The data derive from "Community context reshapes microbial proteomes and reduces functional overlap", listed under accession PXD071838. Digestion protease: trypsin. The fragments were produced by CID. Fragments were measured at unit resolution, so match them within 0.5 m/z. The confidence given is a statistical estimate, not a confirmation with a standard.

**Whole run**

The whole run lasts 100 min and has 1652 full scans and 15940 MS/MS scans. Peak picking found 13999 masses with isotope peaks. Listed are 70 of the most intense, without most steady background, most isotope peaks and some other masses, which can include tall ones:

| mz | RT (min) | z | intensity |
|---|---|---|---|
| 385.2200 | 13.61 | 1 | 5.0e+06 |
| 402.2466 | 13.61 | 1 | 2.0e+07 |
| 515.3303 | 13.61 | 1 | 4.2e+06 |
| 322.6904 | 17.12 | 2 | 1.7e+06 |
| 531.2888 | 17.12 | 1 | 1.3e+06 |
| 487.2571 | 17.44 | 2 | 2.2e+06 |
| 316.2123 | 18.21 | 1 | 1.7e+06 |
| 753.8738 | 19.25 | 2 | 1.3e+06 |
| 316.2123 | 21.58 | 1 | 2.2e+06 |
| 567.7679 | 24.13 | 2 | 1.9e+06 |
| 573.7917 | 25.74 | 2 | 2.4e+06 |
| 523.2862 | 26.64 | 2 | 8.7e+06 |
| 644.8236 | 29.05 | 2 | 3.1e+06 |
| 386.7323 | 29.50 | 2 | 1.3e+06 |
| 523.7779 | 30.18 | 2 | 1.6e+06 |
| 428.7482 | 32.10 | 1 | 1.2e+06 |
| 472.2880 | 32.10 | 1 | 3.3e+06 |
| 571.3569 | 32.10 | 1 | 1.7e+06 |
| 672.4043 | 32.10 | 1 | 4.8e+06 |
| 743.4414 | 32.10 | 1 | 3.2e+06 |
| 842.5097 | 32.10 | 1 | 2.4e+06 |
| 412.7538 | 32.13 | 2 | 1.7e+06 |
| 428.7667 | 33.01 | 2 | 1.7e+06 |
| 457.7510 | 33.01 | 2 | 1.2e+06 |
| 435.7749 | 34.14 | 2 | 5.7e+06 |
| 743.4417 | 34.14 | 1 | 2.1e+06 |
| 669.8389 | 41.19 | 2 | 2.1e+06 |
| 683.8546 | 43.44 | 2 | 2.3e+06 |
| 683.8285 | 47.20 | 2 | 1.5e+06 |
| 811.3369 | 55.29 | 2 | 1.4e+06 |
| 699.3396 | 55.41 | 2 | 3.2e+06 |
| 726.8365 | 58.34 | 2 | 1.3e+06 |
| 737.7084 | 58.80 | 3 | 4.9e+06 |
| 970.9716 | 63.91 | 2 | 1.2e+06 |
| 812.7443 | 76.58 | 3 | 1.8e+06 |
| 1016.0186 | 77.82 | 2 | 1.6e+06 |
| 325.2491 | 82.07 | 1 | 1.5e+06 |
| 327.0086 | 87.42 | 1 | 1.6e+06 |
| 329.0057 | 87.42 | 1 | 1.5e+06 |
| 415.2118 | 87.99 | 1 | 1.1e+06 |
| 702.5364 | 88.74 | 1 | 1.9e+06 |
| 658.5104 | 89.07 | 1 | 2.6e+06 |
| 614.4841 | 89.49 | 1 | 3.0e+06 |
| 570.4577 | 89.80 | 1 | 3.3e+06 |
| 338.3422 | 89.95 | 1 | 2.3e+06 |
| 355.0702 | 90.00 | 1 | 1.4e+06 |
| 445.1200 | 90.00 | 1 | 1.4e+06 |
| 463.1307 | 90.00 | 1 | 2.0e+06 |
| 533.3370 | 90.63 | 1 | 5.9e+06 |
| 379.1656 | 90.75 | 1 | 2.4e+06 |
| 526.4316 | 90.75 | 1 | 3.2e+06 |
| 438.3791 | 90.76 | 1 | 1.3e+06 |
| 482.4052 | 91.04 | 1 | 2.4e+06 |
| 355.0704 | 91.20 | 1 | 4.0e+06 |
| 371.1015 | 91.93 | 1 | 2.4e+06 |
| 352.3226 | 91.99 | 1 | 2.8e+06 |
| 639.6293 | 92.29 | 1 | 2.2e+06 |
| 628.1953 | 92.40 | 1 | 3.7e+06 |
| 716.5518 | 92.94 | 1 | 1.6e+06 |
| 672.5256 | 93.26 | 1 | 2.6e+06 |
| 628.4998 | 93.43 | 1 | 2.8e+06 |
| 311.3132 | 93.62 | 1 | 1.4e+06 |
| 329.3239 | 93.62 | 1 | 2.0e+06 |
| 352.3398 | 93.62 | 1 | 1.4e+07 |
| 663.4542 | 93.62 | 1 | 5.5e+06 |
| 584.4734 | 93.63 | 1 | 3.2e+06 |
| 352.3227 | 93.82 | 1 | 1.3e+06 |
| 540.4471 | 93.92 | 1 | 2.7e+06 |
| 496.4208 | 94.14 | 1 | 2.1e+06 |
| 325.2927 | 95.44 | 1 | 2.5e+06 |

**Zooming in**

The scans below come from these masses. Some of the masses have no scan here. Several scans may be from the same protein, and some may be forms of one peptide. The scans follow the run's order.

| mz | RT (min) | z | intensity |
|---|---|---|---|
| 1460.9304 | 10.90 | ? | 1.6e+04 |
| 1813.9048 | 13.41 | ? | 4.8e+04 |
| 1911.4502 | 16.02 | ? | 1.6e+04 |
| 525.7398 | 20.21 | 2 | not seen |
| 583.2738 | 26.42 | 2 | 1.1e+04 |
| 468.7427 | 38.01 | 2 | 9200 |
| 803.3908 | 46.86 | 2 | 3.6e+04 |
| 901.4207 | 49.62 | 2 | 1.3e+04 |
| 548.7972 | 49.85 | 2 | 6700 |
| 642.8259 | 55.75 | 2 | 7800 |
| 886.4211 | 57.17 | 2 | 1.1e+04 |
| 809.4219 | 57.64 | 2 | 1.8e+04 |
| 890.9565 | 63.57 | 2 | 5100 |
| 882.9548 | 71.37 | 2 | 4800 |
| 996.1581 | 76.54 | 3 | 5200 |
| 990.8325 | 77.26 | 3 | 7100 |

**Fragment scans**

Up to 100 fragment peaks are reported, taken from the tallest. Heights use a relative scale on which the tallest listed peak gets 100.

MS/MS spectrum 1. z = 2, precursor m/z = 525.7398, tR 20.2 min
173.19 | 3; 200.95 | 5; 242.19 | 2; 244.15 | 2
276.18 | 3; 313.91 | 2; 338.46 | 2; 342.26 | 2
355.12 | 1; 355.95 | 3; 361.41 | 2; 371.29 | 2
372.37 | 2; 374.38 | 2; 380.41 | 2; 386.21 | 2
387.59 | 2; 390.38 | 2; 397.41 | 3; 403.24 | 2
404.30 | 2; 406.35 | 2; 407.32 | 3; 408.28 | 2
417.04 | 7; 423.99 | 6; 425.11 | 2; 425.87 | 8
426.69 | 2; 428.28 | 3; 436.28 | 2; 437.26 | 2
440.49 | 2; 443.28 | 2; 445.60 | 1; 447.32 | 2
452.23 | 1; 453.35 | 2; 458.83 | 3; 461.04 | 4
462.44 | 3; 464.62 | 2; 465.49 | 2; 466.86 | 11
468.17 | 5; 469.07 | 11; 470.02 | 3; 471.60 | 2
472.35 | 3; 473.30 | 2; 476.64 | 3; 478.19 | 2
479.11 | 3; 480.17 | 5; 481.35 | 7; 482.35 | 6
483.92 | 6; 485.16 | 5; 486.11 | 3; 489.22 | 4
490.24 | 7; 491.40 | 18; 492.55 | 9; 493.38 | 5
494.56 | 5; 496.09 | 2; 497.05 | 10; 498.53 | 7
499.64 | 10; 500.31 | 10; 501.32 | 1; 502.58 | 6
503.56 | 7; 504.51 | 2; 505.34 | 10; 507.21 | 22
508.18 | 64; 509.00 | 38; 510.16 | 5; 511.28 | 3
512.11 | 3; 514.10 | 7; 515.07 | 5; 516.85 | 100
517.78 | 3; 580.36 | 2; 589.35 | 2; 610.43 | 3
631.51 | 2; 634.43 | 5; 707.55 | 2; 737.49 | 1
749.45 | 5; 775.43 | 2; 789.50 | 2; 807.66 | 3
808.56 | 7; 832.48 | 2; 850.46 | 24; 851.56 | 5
Peaks accounted for: a2 = 173.19; y2 = 276.18; y3 = 390.38; y7^2+ = 425.87; y4 = 505.34; parent-H2O^2+ = 516.85; y5 = 634.43; y6 = 749.45; y7-H2O = 832.48; y7 = 850.46; y7 13C = 851.56
Putative IDs:
  SLTDEDNTR (favoured)

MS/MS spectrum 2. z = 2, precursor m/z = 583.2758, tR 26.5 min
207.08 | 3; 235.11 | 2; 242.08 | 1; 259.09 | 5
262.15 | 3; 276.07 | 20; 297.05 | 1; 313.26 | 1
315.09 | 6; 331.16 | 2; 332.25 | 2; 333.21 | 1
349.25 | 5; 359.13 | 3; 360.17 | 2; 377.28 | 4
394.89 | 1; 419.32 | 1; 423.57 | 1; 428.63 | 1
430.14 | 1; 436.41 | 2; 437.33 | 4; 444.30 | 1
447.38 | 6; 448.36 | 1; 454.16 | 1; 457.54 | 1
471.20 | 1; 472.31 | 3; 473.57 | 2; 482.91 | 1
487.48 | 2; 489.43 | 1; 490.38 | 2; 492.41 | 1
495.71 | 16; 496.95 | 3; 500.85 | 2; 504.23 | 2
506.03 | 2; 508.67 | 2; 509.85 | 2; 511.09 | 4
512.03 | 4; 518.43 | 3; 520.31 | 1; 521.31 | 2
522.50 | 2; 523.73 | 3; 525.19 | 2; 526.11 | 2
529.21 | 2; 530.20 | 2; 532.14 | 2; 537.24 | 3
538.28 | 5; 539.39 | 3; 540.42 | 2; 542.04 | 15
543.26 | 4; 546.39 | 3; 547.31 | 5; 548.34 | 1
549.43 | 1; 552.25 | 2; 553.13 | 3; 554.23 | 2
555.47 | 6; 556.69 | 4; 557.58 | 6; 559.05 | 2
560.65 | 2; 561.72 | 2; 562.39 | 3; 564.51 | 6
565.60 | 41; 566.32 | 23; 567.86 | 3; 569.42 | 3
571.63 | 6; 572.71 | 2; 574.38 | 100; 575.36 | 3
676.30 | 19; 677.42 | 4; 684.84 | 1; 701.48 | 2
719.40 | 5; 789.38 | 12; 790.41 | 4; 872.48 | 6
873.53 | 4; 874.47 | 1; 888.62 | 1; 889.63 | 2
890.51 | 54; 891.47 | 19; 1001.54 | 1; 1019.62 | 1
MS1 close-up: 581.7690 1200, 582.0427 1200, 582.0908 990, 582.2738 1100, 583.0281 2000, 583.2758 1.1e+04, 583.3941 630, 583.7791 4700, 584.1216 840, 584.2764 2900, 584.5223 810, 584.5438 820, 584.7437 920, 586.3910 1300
Peaks accounted for: b2-NH3 = 259.09; b2 = 276.07; a3 = 349.25; b3-H2O = 359.13; b3 = 377.28; y4 = 447.38; y4 13C = 448.36; b4-H2O = 472.31; b4 = 490.38; y5 = 562.39; parent-H2O^2+ = 574.38; y6 = 676.30; y6 13C = 677.42; b6-H2O = 701.48; b6 = 719.40; y7 = 789.38; y7 13C = 790.41; y8-H2O = 872.48; y8 = 890.51; b8 = 891.47
Putative IDs:
  FQTINDN(deam)GQK (secure)

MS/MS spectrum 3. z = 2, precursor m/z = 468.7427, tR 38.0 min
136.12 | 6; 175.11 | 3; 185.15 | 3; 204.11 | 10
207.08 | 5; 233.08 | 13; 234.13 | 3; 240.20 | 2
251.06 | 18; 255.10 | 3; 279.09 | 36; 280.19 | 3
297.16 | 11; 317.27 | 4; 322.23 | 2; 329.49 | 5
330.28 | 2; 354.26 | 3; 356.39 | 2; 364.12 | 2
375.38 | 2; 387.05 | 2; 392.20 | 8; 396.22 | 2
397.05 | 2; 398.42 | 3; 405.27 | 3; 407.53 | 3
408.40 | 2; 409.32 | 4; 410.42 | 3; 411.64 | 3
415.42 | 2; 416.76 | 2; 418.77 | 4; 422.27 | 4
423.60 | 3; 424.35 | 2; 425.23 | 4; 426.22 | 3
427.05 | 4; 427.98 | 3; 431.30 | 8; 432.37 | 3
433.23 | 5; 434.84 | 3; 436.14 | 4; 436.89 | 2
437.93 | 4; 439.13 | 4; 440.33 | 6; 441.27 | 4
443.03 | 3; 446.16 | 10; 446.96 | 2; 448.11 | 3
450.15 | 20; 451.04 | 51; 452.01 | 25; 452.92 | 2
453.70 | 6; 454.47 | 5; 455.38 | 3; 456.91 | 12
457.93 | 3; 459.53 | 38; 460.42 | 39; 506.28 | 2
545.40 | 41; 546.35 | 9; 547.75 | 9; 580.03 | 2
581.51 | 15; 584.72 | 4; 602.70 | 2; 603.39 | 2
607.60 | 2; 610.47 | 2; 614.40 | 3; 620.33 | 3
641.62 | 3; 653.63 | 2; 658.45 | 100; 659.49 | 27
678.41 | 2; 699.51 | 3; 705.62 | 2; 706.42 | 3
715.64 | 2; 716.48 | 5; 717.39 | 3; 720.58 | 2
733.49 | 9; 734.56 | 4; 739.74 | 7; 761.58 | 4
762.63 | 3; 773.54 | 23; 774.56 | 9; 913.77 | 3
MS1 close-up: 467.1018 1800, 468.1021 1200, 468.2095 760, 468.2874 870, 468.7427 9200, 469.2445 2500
Peaks accounted for: y2 = 204.11; a2 = 251.06; b2 = 279.09; y3 = 317.27; b3 = 392.20; y4 = 431.30; y4 13C = 432.37; parent-H2O^2+ = 459.53; b4 = 506.28; y5 = 545.40; y5 13C = 546.35; b5 = 620.33; y6 = 658.45; y6 13C = 659.49; b6 = 733.49; b6 13C = 734.56; y7 = 773.54; y7 13C = 774.56
Putative IDs:
  YDINNLGK (secure)

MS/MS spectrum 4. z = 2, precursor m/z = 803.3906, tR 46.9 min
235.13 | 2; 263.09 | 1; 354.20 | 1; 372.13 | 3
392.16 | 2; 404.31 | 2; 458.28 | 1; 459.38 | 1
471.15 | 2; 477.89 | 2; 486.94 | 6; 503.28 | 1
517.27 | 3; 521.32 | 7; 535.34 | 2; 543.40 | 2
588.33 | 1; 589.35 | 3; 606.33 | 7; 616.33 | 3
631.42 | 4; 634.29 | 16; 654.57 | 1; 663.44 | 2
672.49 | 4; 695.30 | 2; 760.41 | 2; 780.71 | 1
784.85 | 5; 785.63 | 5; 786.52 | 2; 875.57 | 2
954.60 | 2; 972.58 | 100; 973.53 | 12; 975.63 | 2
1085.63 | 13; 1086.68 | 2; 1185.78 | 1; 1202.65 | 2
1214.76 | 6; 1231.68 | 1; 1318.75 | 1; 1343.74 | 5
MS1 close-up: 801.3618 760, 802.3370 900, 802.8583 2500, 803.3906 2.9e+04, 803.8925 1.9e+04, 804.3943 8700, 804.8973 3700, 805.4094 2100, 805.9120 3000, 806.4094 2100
Peaks accounted for: b3 = 392.16; y3 = 404.31; y8^2+ = 486.94; b4-H2O = 503.28; y4 = 517.27; b4 = 521.32; a5 = 606.33; b5-H2O = 616.33; y5 = 631.42; b5 = 634.29; y11^2+ = 672.49; y8 = 972.58; y8 13C = 973.53; b8 = 975.63; y9 = 1085.63; y9 13C = 1086.68; b10 = 1202.65; y10 = 1214.76; y11 = 1343.74
Putative IDs:
  YVEELPDENLTQR (secure)

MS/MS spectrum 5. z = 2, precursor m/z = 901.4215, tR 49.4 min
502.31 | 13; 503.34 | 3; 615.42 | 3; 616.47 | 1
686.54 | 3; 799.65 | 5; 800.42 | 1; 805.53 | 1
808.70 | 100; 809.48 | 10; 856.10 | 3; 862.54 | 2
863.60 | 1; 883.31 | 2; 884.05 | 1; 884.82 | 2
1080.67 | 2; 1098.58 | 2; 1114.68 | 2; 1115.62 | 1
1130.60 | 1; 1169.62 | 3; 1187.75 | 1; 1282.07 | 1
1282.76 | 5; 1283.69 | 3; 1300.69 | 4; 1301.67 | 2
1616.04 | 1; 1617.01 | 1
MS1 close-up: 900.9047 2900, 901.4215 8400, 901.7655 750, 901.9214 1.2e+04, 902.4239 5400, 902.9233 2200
Peaks accounted for: y4 = 502.31; y4 13C = 503.34; y5 = 615.42; y5 13C = 616.47; y6 = 686.54; y15^2+ = 808.70; b11-H2O = 1098.58; b12-H2O = 1169.62; b13-H2O = 1282.76; b13 = 1300.69; b13 13C = 1301.67
Putative IDs:
  SVPDGSEDDTIALPEEK (probable)

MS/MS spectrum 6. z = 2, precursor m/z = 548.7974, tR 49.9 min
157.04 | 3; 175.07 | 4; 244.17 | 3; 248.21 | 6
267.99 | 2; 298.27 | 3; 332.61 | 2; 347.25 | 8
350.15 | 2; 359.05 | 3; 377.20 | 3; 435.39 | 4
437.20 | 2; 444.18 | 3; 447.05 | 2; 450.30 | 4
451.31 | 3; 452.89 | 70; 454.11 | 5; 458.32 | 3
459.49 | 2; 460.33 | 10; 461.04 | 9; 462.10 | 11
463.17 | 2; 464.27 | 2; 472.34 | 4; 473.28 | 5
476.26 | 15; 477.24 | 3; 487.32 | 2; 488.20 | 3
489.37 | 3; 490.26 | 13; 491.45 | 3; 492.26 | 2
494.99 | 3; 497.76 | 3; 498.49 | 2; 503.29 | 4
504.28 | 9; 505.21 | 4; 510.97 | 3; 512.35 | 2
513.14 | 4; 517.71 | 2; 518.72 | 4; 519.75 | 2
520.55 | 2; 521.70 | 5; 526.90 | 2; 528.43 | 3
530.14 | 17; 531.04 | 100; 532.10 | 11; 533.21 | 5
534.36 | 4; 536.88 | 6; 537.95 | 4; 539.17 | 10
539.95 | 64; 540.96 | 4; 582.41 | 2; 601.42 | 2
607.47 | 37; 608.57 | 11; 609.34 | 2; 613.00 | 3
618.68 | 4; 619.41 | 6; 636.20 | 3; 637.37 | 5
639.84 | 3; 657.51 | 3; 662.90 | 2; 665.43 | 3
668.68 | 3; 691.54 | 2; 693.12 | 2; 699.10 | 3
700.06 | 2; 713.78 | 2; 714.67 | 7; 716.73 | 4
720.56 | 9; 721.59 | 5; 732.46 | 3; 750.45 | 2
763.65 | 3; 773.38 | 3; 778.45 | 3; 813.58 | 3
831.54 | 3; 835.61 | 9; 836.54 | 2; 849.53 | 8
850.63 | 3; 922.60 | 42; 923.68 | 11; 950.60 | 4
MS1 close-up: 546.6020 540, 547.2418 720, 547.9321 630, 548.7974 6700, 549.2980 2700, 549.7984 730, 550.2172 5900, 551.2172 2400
Peaks accounted for: b2-H2O = 157.04; b2 = 175.07; b3-H2O = 244.17; y2 = 248.21; y3 = 347.25; b4 = 377.20; y8-H2O^2+ = 452.89; y4 = 460.33; y8^2+ = 462.10; b5-H2O = 472.34; b5 = 490.26; b5 13C = 491.45; parent-H2O^2+ = 539.95; y5 = 607.47; y5 13C = 608.57; b6-H2O = 619.41; b6 = 637.37; y6 = 720.56; y6 13C = 721.59; b7-H2O = 732.46; b7 = 750.45; b8-H2O = 831.54; y7 = 835.61; y7 13C = 836.54; b8 = 849.53; b8 13C = 850.63; y8 = 922.60; y8 13C = 923.68; b9 = 950.60
Putative IDs:
  SSSDIFLVTK (secure)

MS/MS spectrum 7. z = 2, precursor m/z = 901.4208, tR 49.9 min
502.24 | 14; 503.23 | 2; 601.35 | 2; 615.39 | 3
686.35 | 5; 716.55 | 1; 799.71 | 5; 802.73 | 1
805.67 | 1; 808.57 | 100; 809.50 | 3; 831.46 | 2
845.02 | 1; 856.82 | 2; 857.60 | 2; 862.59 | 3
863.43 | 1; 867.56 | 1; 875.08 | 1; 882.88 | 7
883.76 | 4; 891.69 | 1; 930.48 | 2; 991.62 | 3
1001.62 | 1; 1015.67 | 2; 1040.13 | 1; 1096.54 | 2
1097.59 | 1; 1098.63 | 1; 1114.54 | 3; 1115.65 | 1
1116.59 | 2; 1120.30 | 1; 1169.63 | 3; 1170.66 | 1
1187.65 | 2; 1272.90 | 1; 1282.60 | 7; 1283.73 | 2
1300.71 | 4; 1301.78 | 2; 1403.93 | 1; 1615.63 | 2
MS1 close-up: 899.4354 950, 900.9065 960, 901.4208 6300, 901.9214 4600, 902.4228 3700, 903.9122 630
Same precursor as scan 5 and at about the same time. Recurring here: scan 5's b13, y4, y5, y6 and y15^2+.
Peaks accounted for: y4 = 502.24; y4 13C = 503.23; y5 = 615.39; y6 = 686.35; y15^2+ = 808.57; b12-H2O = 1169.63; b12-H2O 13C = 1170.66; b13-H2O = 1282.60; b13-H2O 13C = 1283.73; b13 = 1300.71; b13 13C = 1301.78
Putative IDs:
  SVPDGSEDDTIALPEEK (secure)

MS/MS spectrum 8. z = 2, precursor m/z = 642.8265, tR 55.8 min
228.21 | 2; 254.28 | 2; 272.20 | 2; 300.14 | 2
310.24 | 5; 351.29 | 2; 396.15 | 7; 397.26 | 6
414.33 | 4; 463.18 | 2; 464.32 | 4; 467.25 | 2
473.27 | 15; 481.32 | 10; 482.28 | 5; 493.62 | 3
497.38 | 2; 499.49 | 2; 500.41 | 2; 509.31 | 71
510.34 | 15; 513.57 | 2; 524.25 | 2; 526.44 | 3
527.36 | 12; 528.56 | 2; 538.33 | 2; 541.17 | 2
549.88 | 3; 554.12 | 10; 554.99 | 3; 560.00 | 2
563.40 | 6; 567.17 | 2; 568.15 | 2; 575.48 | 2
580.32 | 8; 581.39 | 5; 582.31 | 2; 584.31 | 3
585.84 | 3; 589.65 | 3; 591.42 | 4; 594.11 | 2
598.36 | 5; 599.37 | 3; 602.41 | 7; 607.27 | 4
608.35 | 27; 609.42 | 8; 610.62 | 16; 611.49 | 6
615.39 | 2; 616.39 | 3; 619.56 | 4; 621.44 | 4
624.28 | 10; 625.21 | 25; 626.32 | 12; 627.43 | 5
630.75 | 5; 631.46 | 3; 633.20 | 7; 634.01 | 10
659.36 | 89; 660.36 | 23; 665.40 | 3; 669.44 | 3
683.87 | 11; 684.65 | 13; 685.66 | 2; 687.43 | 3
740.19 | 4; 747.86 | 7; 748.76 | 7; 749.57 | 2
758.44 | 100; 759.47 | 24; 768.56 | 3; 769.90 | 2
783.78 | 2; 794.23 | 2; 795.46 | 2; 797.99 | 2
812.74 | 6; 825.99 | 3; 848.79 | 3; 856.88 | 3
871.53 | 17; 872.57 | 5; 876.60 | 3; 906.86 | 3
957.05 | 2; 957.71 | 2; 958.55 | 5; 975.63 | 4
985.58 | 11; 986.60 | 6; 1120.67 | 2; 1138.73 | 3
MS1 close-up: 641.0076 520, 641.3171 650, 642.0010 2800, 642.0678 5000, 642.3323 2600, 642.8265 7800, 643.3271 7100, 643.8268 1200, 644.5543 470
Peaks accounted for: y2 = 310.24; b4-H2O = 396.15; b4 = 414.33; y3 = 473.27; b5-H2O = 509.31; b5 = 527.36; b5 13C = 528.56; y9^2+ = 549.88; y4-H2O = 584.31; y4 = 602.41; b6-H2O = 608.35; parent-H2O^2+ = 634.01; y5 = 659.36; y5 13C = 660.36; b7-H2O = 665.40; y6 = 758.44; y6 13C = 759.47; y7 = 871.53; y7 13C = 872.57; b9-NH3 = 958.55; b9 = 975.63; y8 = 985.58; y8 13C = 986.60
Putative IDs:
  EGLNIVGEYYK (secure)

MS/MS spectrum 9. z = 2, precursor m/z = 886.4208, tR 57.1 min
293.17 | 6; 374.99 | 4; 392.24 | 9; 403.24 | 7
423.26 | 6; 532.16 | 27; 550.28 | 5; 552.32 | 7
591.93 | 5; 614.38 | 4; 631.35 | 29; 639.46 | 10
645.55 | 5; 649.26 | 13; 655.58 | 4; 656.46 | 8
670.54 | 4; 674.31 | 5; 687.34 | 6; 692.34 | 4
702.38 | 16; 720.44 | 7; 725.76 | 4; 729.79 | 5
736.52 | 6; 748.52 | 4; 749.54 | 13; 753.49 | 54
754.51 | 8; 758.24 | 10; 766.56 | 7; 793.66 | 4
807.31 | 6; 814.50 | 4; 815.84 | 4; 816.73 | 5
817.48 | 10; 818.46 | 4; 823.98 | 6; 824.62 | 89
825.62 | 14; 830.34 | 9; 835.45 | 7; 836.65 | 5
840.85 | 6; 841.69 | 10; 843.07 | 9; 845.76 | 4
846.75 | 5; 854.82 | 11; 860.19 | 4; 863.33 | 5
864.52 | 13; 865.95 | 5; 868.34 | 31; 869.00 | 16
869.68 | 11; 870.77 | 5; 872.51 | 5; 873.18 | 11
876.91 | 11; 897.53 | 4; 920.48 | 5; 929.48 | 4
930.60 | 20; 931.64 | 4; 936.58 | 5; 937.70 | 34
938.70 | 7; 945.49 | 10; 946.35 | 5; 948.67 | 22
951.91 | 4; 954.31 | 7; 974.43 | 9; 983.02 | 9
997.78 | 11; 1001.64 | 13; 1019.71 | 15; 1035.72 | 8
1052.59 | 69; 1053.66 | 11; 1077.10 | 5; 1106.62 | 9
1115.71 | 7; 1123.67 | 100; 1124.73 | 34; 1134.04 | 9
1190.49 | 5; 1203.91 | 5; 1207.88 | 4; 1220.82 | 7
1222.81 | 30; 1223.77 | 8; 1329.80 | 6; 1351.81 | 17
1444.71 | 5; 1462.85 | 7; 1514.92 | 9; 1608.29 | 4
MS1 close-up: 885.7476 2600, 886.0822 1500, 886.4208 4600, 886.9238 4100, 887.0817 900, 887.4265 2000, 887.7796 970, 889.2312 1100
Peaks accounted for: b3-H2O = 403.24; y3 = 423.26; b4-H2O = 532.16; b4 = 550.28; y4 = 552.32; b5-H2O = 631.35; y5 = 639.46; b5 = 649.26; a6 = 692.34; b6-H2O = 702.38; b6 = 720.44; y6-NH3 = 736.52; y6 = 753.49; y6 13C = 754.51; y13^2+ = 758.24; b7-H2O = 817.48; y7 = 824.62; y7 13C = 825.62; b7 = 835.45; b8-H2O = 930.60; y8 = 937.70; y8 13C = 938.70; b8 = 948.67; b9-H2O = 1001.64; b9 = 1019.71; y9-NH3 = 1035.72; y9 = 1052.59; y9 13C = 1053.66; y10-NH3 = 1106.62; b10-H2O = 1115.71; y10 = 1123.67; y10 13C = 1124.73; b11 = 1220.82; y11 = 1222.81; y11 13C = 1223.77; y12 = 1351.81; b13-H2O = 1444.71; b13 = 1462.85; y13 = 1514.92
Putative IDs:
  EQYEVADIANSEIYK (secure)

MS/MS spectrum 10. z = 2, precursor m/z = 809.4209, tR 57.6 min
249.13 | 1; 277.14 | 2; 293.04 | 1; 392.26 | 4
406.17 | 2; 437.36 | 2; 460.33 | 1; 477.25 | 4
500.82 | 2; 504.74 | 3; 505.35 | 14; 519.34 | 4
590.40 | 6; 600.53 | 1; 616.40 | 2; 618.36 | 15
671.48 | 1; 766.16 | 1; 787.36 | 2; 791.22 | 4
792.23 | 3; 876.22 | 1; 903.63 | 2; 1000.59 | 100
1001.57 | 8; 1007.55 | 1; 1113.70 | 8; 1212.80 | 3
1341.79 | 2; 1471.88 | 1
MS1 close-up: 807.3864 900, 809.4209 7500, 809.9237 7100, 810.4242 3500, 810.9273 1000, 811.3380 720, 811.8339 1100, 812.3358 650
Peaks accounted for: b3 = 406.17; a4 = 477.25; y9^2+ = 500.82; b4 = 505.35; a5 = 590.40; y5 = 616.40; b5 = 618.36; y8 = 903.63; y9 = 1000.59; y9 13C = 1001.57; y11 = 1212.80; y12 = 1341.79; b13 = 1471.88
Putative IDs:
  IYEVIPGDDQIEVK (secure)

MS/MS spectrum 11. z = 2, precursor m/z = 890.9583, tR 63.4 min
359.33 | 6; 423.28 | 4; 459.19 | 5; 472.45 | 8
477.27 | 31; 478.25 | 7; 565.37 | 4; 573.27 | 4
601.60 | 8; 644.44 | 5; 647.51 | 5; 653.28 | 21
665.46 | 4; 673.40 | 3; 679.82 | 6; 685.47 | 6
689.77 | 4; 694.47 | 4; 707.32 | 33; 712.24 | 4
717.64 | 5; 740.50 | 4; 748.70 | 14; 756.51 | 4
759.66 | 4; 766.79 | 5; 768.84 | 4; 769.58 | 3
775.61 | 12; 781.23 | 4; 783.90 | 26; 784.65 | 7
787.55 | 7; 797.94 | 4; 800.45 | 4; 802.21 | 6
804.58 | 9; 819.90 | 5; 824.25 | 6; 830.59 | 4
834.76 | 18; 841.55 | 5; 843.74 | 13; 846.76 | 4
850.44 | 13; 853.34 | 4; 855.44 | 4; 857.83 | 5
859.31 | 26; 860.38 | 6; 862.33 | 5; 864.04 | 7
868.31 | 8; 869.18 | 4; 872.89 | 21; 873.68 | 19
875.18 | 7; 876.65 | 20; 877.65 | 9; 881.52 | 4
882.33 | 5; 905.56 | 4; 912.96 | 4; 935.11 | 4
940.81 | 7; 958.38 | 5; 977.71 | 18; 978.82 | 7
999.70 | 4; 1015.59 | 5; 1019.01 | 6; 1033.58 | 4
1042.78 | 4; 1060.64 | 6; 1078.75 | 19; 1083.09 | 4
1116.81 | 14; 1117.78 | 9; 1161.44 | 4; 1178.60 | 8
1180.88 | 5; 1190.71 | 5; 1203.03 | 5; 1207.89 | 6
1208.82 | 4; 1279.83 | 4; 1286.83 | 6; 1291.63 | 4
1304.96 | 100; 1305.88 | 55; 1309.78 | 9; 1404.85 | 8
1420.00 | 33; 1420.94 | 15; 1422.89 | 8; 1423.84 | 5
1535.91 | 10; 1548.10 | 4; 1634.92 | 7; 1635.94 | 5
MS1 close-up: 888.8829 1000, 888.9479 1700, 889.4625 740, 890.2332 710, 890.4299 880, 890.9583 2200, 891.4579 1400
Peaks accounted for: y3 = 359.33; y4 = 472.45; b4 = 477.27; b4 13C = 478.25; y5 = 601.60; y11^2+ = 653.28; b6-H2O = 685.47; y6 = 748.70; y13^2+ = 783.90; b7 = 804.58; y14^2+ = 834.76; y7 = 876.65; y7 13C = 877.65; b8 = 905.56; y8 = 977.71; y8 13C = 978.82; b9-H2O = 1015.59; b9 = 1033.58; y9 = 1078.75; b10 = 1180.88; y10 = 1207.89; y10 13C = 1208.82; y11-H2O = 1286.83; y11 = 1304.96; y11 13C = 1305.88; b11 = 1309.78; b12-H2O = 1404.85; y12 = 1420.00; y12 13C = 1420.94; b12 = 1422.89; b12 13C = 1423.84; b13 = 1535.91; b14 = 1634.92; b14 13C = 1635.94
Putative IDs:
  LTM(ox)DPETTQFELLVK (secure)

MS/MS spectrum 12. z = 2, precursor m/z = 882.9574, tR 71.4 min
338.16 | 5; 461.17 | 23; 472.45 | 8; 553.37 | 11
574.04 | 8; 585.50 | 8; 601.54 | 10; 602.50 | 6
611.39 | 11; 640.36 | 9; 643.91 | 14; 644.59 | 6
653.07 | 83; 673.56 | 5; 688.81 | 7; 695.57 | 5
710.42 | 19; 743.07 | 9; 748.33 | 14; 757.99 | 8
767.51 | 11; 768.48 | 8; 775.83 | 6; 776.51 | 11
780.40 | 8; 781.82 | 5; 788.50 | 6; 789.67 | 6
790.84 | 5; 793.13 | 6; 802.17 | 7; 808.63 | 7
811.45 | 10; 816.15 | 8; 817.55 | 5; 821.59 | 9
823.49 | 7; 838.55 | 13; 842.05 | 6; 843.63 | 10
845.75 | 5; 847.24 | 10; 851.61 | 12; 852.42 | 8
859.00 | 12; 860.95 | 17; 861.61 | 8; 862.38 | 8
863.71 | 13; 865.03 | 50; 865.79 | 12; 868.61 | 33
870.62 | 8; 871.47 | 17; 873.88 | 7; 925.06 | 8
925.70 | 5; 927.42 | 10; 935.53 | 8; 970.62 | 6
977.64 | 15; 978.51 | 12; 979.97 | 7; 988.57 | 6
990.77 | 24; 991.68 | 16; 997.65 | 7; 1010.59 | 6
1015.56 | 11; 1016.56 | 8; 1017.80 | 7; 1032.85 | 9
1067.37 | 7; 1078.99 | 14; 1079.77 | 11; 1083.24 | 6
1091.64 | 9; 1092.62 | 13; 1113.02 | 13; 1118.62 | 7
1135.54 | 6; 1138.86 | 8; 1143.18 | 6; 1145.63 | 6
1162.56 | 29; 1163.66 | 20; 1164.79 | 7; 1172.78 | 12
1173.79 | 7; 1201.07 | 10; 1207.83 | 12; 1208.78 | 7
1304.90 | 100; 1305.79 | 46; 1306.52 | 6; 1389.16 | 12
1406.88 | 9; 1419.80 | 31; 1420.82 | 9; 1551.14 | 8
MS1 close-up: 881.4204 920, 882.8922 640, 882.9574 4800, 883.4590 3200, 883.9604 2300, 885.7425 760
Compared with scan 11, this peptide measures about 16.00 Da lighter. The peaks in common include scan 11's y4, y5, y6, y8, y10, y11, y11^2+ and y12. Moved by the same mass: that scan's b4 to 461.17, b7 to 788.50, b12 to 1406.88.
Peaks accounted for: b4 = 461.17; y4 = 472.45; y5 = 601.54; y11^2+ = 653.07; y12^2+ = 710.42; y6 = 748.33; b7 = 788.50; b8-H2O = 871.47; y8 = 977.64; y10 = 1207.83; y10 13C = 1208.78; y11 = 1304.90; y11 13C = 1305.79; b12 = 1406.88; y12 = 1419.80; y12 13C = 1420.82
Putative IDs:
  LTMDPETTQFELLVK (secure)

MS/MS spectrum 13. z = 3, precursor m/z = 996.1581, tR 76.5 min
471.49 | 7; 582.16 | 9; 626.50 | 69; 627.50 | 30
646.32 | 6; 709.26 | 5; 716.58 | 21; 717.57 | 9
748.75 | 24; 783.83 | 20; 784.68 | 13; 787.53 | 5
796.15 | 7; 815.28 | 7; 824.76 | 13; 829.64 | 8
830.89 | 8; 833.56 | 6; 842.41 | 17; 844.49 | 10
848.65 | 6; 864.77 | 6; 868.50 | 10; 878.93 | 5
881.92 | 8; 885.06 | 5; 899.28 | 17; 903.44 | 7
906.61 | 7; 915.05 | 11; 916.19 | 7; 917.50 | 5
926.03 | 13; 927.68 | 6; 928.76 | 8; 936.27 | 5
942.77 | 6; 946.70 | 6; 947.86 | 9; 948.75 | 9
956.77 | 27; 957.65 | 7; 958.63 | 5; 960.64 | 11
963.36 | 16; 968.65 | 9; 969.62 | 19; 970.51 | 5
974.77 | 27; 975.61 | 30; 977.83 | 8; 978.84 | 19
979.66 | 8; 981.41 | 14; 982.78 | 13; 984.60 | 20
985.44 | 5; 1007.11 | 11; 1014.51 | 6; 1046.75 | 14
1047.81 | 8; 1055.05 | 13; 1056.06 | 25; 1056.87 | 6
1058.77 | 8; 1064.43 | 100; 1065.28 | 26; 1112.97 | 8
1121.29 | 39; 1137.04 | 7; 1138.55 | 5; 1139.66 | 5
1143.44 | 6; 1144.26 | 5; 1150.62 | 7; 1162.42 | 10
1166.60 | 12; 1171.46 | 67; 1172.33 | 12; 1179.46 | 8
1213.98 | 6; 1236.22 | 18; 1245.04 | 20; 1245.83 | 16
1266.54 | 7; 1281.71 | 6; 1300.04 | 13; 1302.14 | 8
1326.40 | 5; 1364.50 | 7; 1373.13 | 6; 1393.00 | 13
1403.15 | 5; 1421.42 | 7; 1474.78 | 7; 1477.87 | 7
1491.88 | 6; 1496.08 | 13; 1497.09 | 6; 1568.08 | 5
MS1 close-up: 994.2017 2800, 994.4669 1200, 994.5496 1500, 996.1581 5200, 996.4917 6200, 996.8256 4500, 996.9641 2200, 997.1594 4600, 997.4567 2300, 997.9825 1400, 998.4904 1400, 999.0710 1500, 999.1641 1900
Peaks accounted for: b5 = 646.32; y7 = 716.58; y7 13C = 717.57; y14^2+ = 748.75; y8 = 829.64; b7-H2O = 842.41; b15^2+ = 844.49; y16^2+ = 848.65; y17^2+ = 899.28; y9 = 942.77; y18^2+ = 956.77; y19^2+ = 1007.11; y20^2+ = 1064.43; y22^2+ = 1171.46; y23^2+ = 1245.04; y12 = 1300.04; y24^2+ = 1326.40; b13 = 1491.88; y14 = 1496.08; y14 13C = 1497.09
Putative IDs:
  YGDYM(ox)TLNTDTEAPVEVEILGAVDKVK (secure)

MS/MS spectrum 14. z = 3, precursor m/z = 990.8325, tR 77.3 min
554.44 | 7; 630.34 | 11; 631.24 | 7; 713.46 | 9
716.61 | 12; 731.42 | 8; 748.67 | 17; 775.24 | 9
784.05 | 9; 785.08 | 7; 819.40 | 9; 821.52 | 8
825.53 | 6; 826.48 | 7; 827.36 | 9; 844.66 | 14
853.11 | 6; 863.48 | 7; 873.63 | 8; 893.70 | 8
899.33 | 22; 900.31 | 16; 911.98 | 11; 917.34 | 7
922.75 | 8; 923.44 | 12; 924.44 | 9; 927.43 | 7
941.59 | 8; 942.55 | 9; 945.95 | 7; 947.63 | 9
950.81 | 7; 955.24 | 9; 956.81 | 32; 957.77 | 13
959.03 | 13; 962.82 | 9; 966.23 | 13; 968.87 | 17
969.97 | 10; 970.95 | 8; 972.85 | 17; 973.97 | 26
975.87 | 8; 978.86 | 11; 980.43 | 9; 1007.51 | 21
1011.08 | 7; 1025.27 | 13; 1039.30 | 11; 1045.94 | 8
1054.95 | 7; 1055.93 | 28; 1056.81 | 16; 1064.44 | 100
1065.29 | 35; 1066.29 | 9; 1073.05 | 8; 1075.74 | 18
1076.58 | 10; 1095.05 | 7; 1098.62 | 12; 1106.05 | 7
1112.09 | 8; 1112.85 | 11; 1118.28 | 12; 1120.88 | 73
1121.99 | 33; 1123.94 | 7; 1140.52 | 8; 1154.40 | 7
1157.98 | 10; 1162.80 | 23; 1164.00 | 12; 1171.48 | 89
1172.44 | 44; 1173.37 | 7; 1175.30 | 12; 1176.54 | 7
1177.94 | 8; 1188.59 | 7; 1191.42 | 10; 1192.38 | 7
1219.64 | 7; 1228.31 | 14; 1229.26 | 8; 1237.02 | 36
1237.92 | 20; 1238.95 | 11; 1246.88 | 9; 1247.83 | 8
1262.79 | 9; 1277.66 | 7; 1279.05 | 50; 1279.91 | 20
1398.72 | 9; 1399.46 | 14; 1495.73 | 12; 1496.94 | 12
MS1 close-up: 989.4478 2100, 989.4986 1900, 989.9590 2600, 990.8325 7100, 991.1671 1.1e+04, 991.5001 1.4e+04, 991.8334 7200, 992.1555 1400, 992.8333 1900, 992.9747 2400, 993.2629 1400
Compared with scan 13, this peptide measures about 15.98 Da lighter. The peaks in common include scan 13's y9, y14, y14^2+, y17^2+, y18^2+, y19^2+, y20^2+ and y22^2+. Shifted by that mass, divided by the ion's charge: scan 13's b5 to 630.34, y23^2+ to 1237.02.
Peaks accounted for: b5 = 630.34; y7 = 716.61; b6 = 731.42; y14^2+ = 748.67; y15^2+ = 784.05; y17^2+ = 899.33; y9 = 942.55; y18^2+ = 956.81; y19^2+ = 1007.51; y20^2+ = 1064.44; y21^2+ = 1120.88; y22^2+ = 1171.48; y23^2+ = 1237.02; y13 = 1398.72; y14 = 1495.73
Putative IDs:
  YGDYMTLNTDTEAPVEVEILGAVDKVK (probable)

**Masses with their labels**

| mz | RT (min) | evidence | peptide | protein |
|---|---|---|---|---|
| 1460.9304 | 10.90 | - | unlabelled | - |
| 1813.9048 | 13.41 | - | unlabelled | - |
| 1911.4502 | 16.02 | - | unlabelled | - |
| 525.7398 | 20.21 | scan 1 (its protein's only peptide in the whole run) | SLTDEDNTR (uncertain) | Hemolysin, contains CBS domains (A0A1M5YIX7), if the peptide is right (rests on one peptide) |
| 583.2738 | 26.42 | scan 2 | FQTINDN(deam)GQK | Uncharacterized protein (A0A1M6F7G9) |
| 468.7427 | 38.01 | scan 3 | YDINNLGK | Uncharacterized protein (A0A1M6F7G9) |
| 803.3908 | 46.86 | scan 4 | YVEELPDENLTQR | Uncharacterized protein (A0A1M6F7G9) |
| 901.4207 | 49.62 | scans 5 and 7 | SVPDGSEDDTIALPEEK | Uncharacterized protein (A0A1M6F7G9) |
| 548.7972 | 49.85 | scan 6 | SSSDIFLVTK | gyrA |
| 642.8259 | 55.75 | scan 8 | EGLNIVGEYYK | Uncharacterized protein (A0A1M6F7G9) |
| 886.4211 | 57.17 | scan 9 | EQYEVADIANSEIYK | Uncharacterized protein (A0A1M6F7G9) |
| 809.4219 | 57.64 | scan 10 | IYEVIPGDDQIEVK | Uncharacterized protein (A0A1M6F7G9) |
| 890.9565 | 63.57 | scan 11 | LTM(ox)DPETTQFELLVK | Uncharacterized protein (A0A1M6F7G9) |
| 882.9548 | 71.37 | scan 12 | LTMDPETTQFELLVK | Uncharacterized protein (A0A1M6F7G9) |
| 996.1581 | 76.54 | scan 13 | YGDYM(ox)TLNTDTEAPVEVEILGAVDKVK | Uncharacterized protein (A0A1M6F7G9) |
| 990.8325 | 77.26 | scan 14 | YGDYMTLNTDTEAPVEVEILGAVDKVK | Uncharacterized protein (A0A1M6F7G9) |

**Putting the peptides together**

- Scans 2, 3, 4, 5, 7, 8, 9, 10, 11, 12, 13 and 14: 9 peptides of Uncharacterized protein (SAMN02745229_03863, A0A1M6F7G9, Butyrivibrio fibrisolvens). These scans cover residues 74-88, 96-112, 144-157, 188-198, 200-207, 418-445, 469-495 and 685-694 of its 864 residues.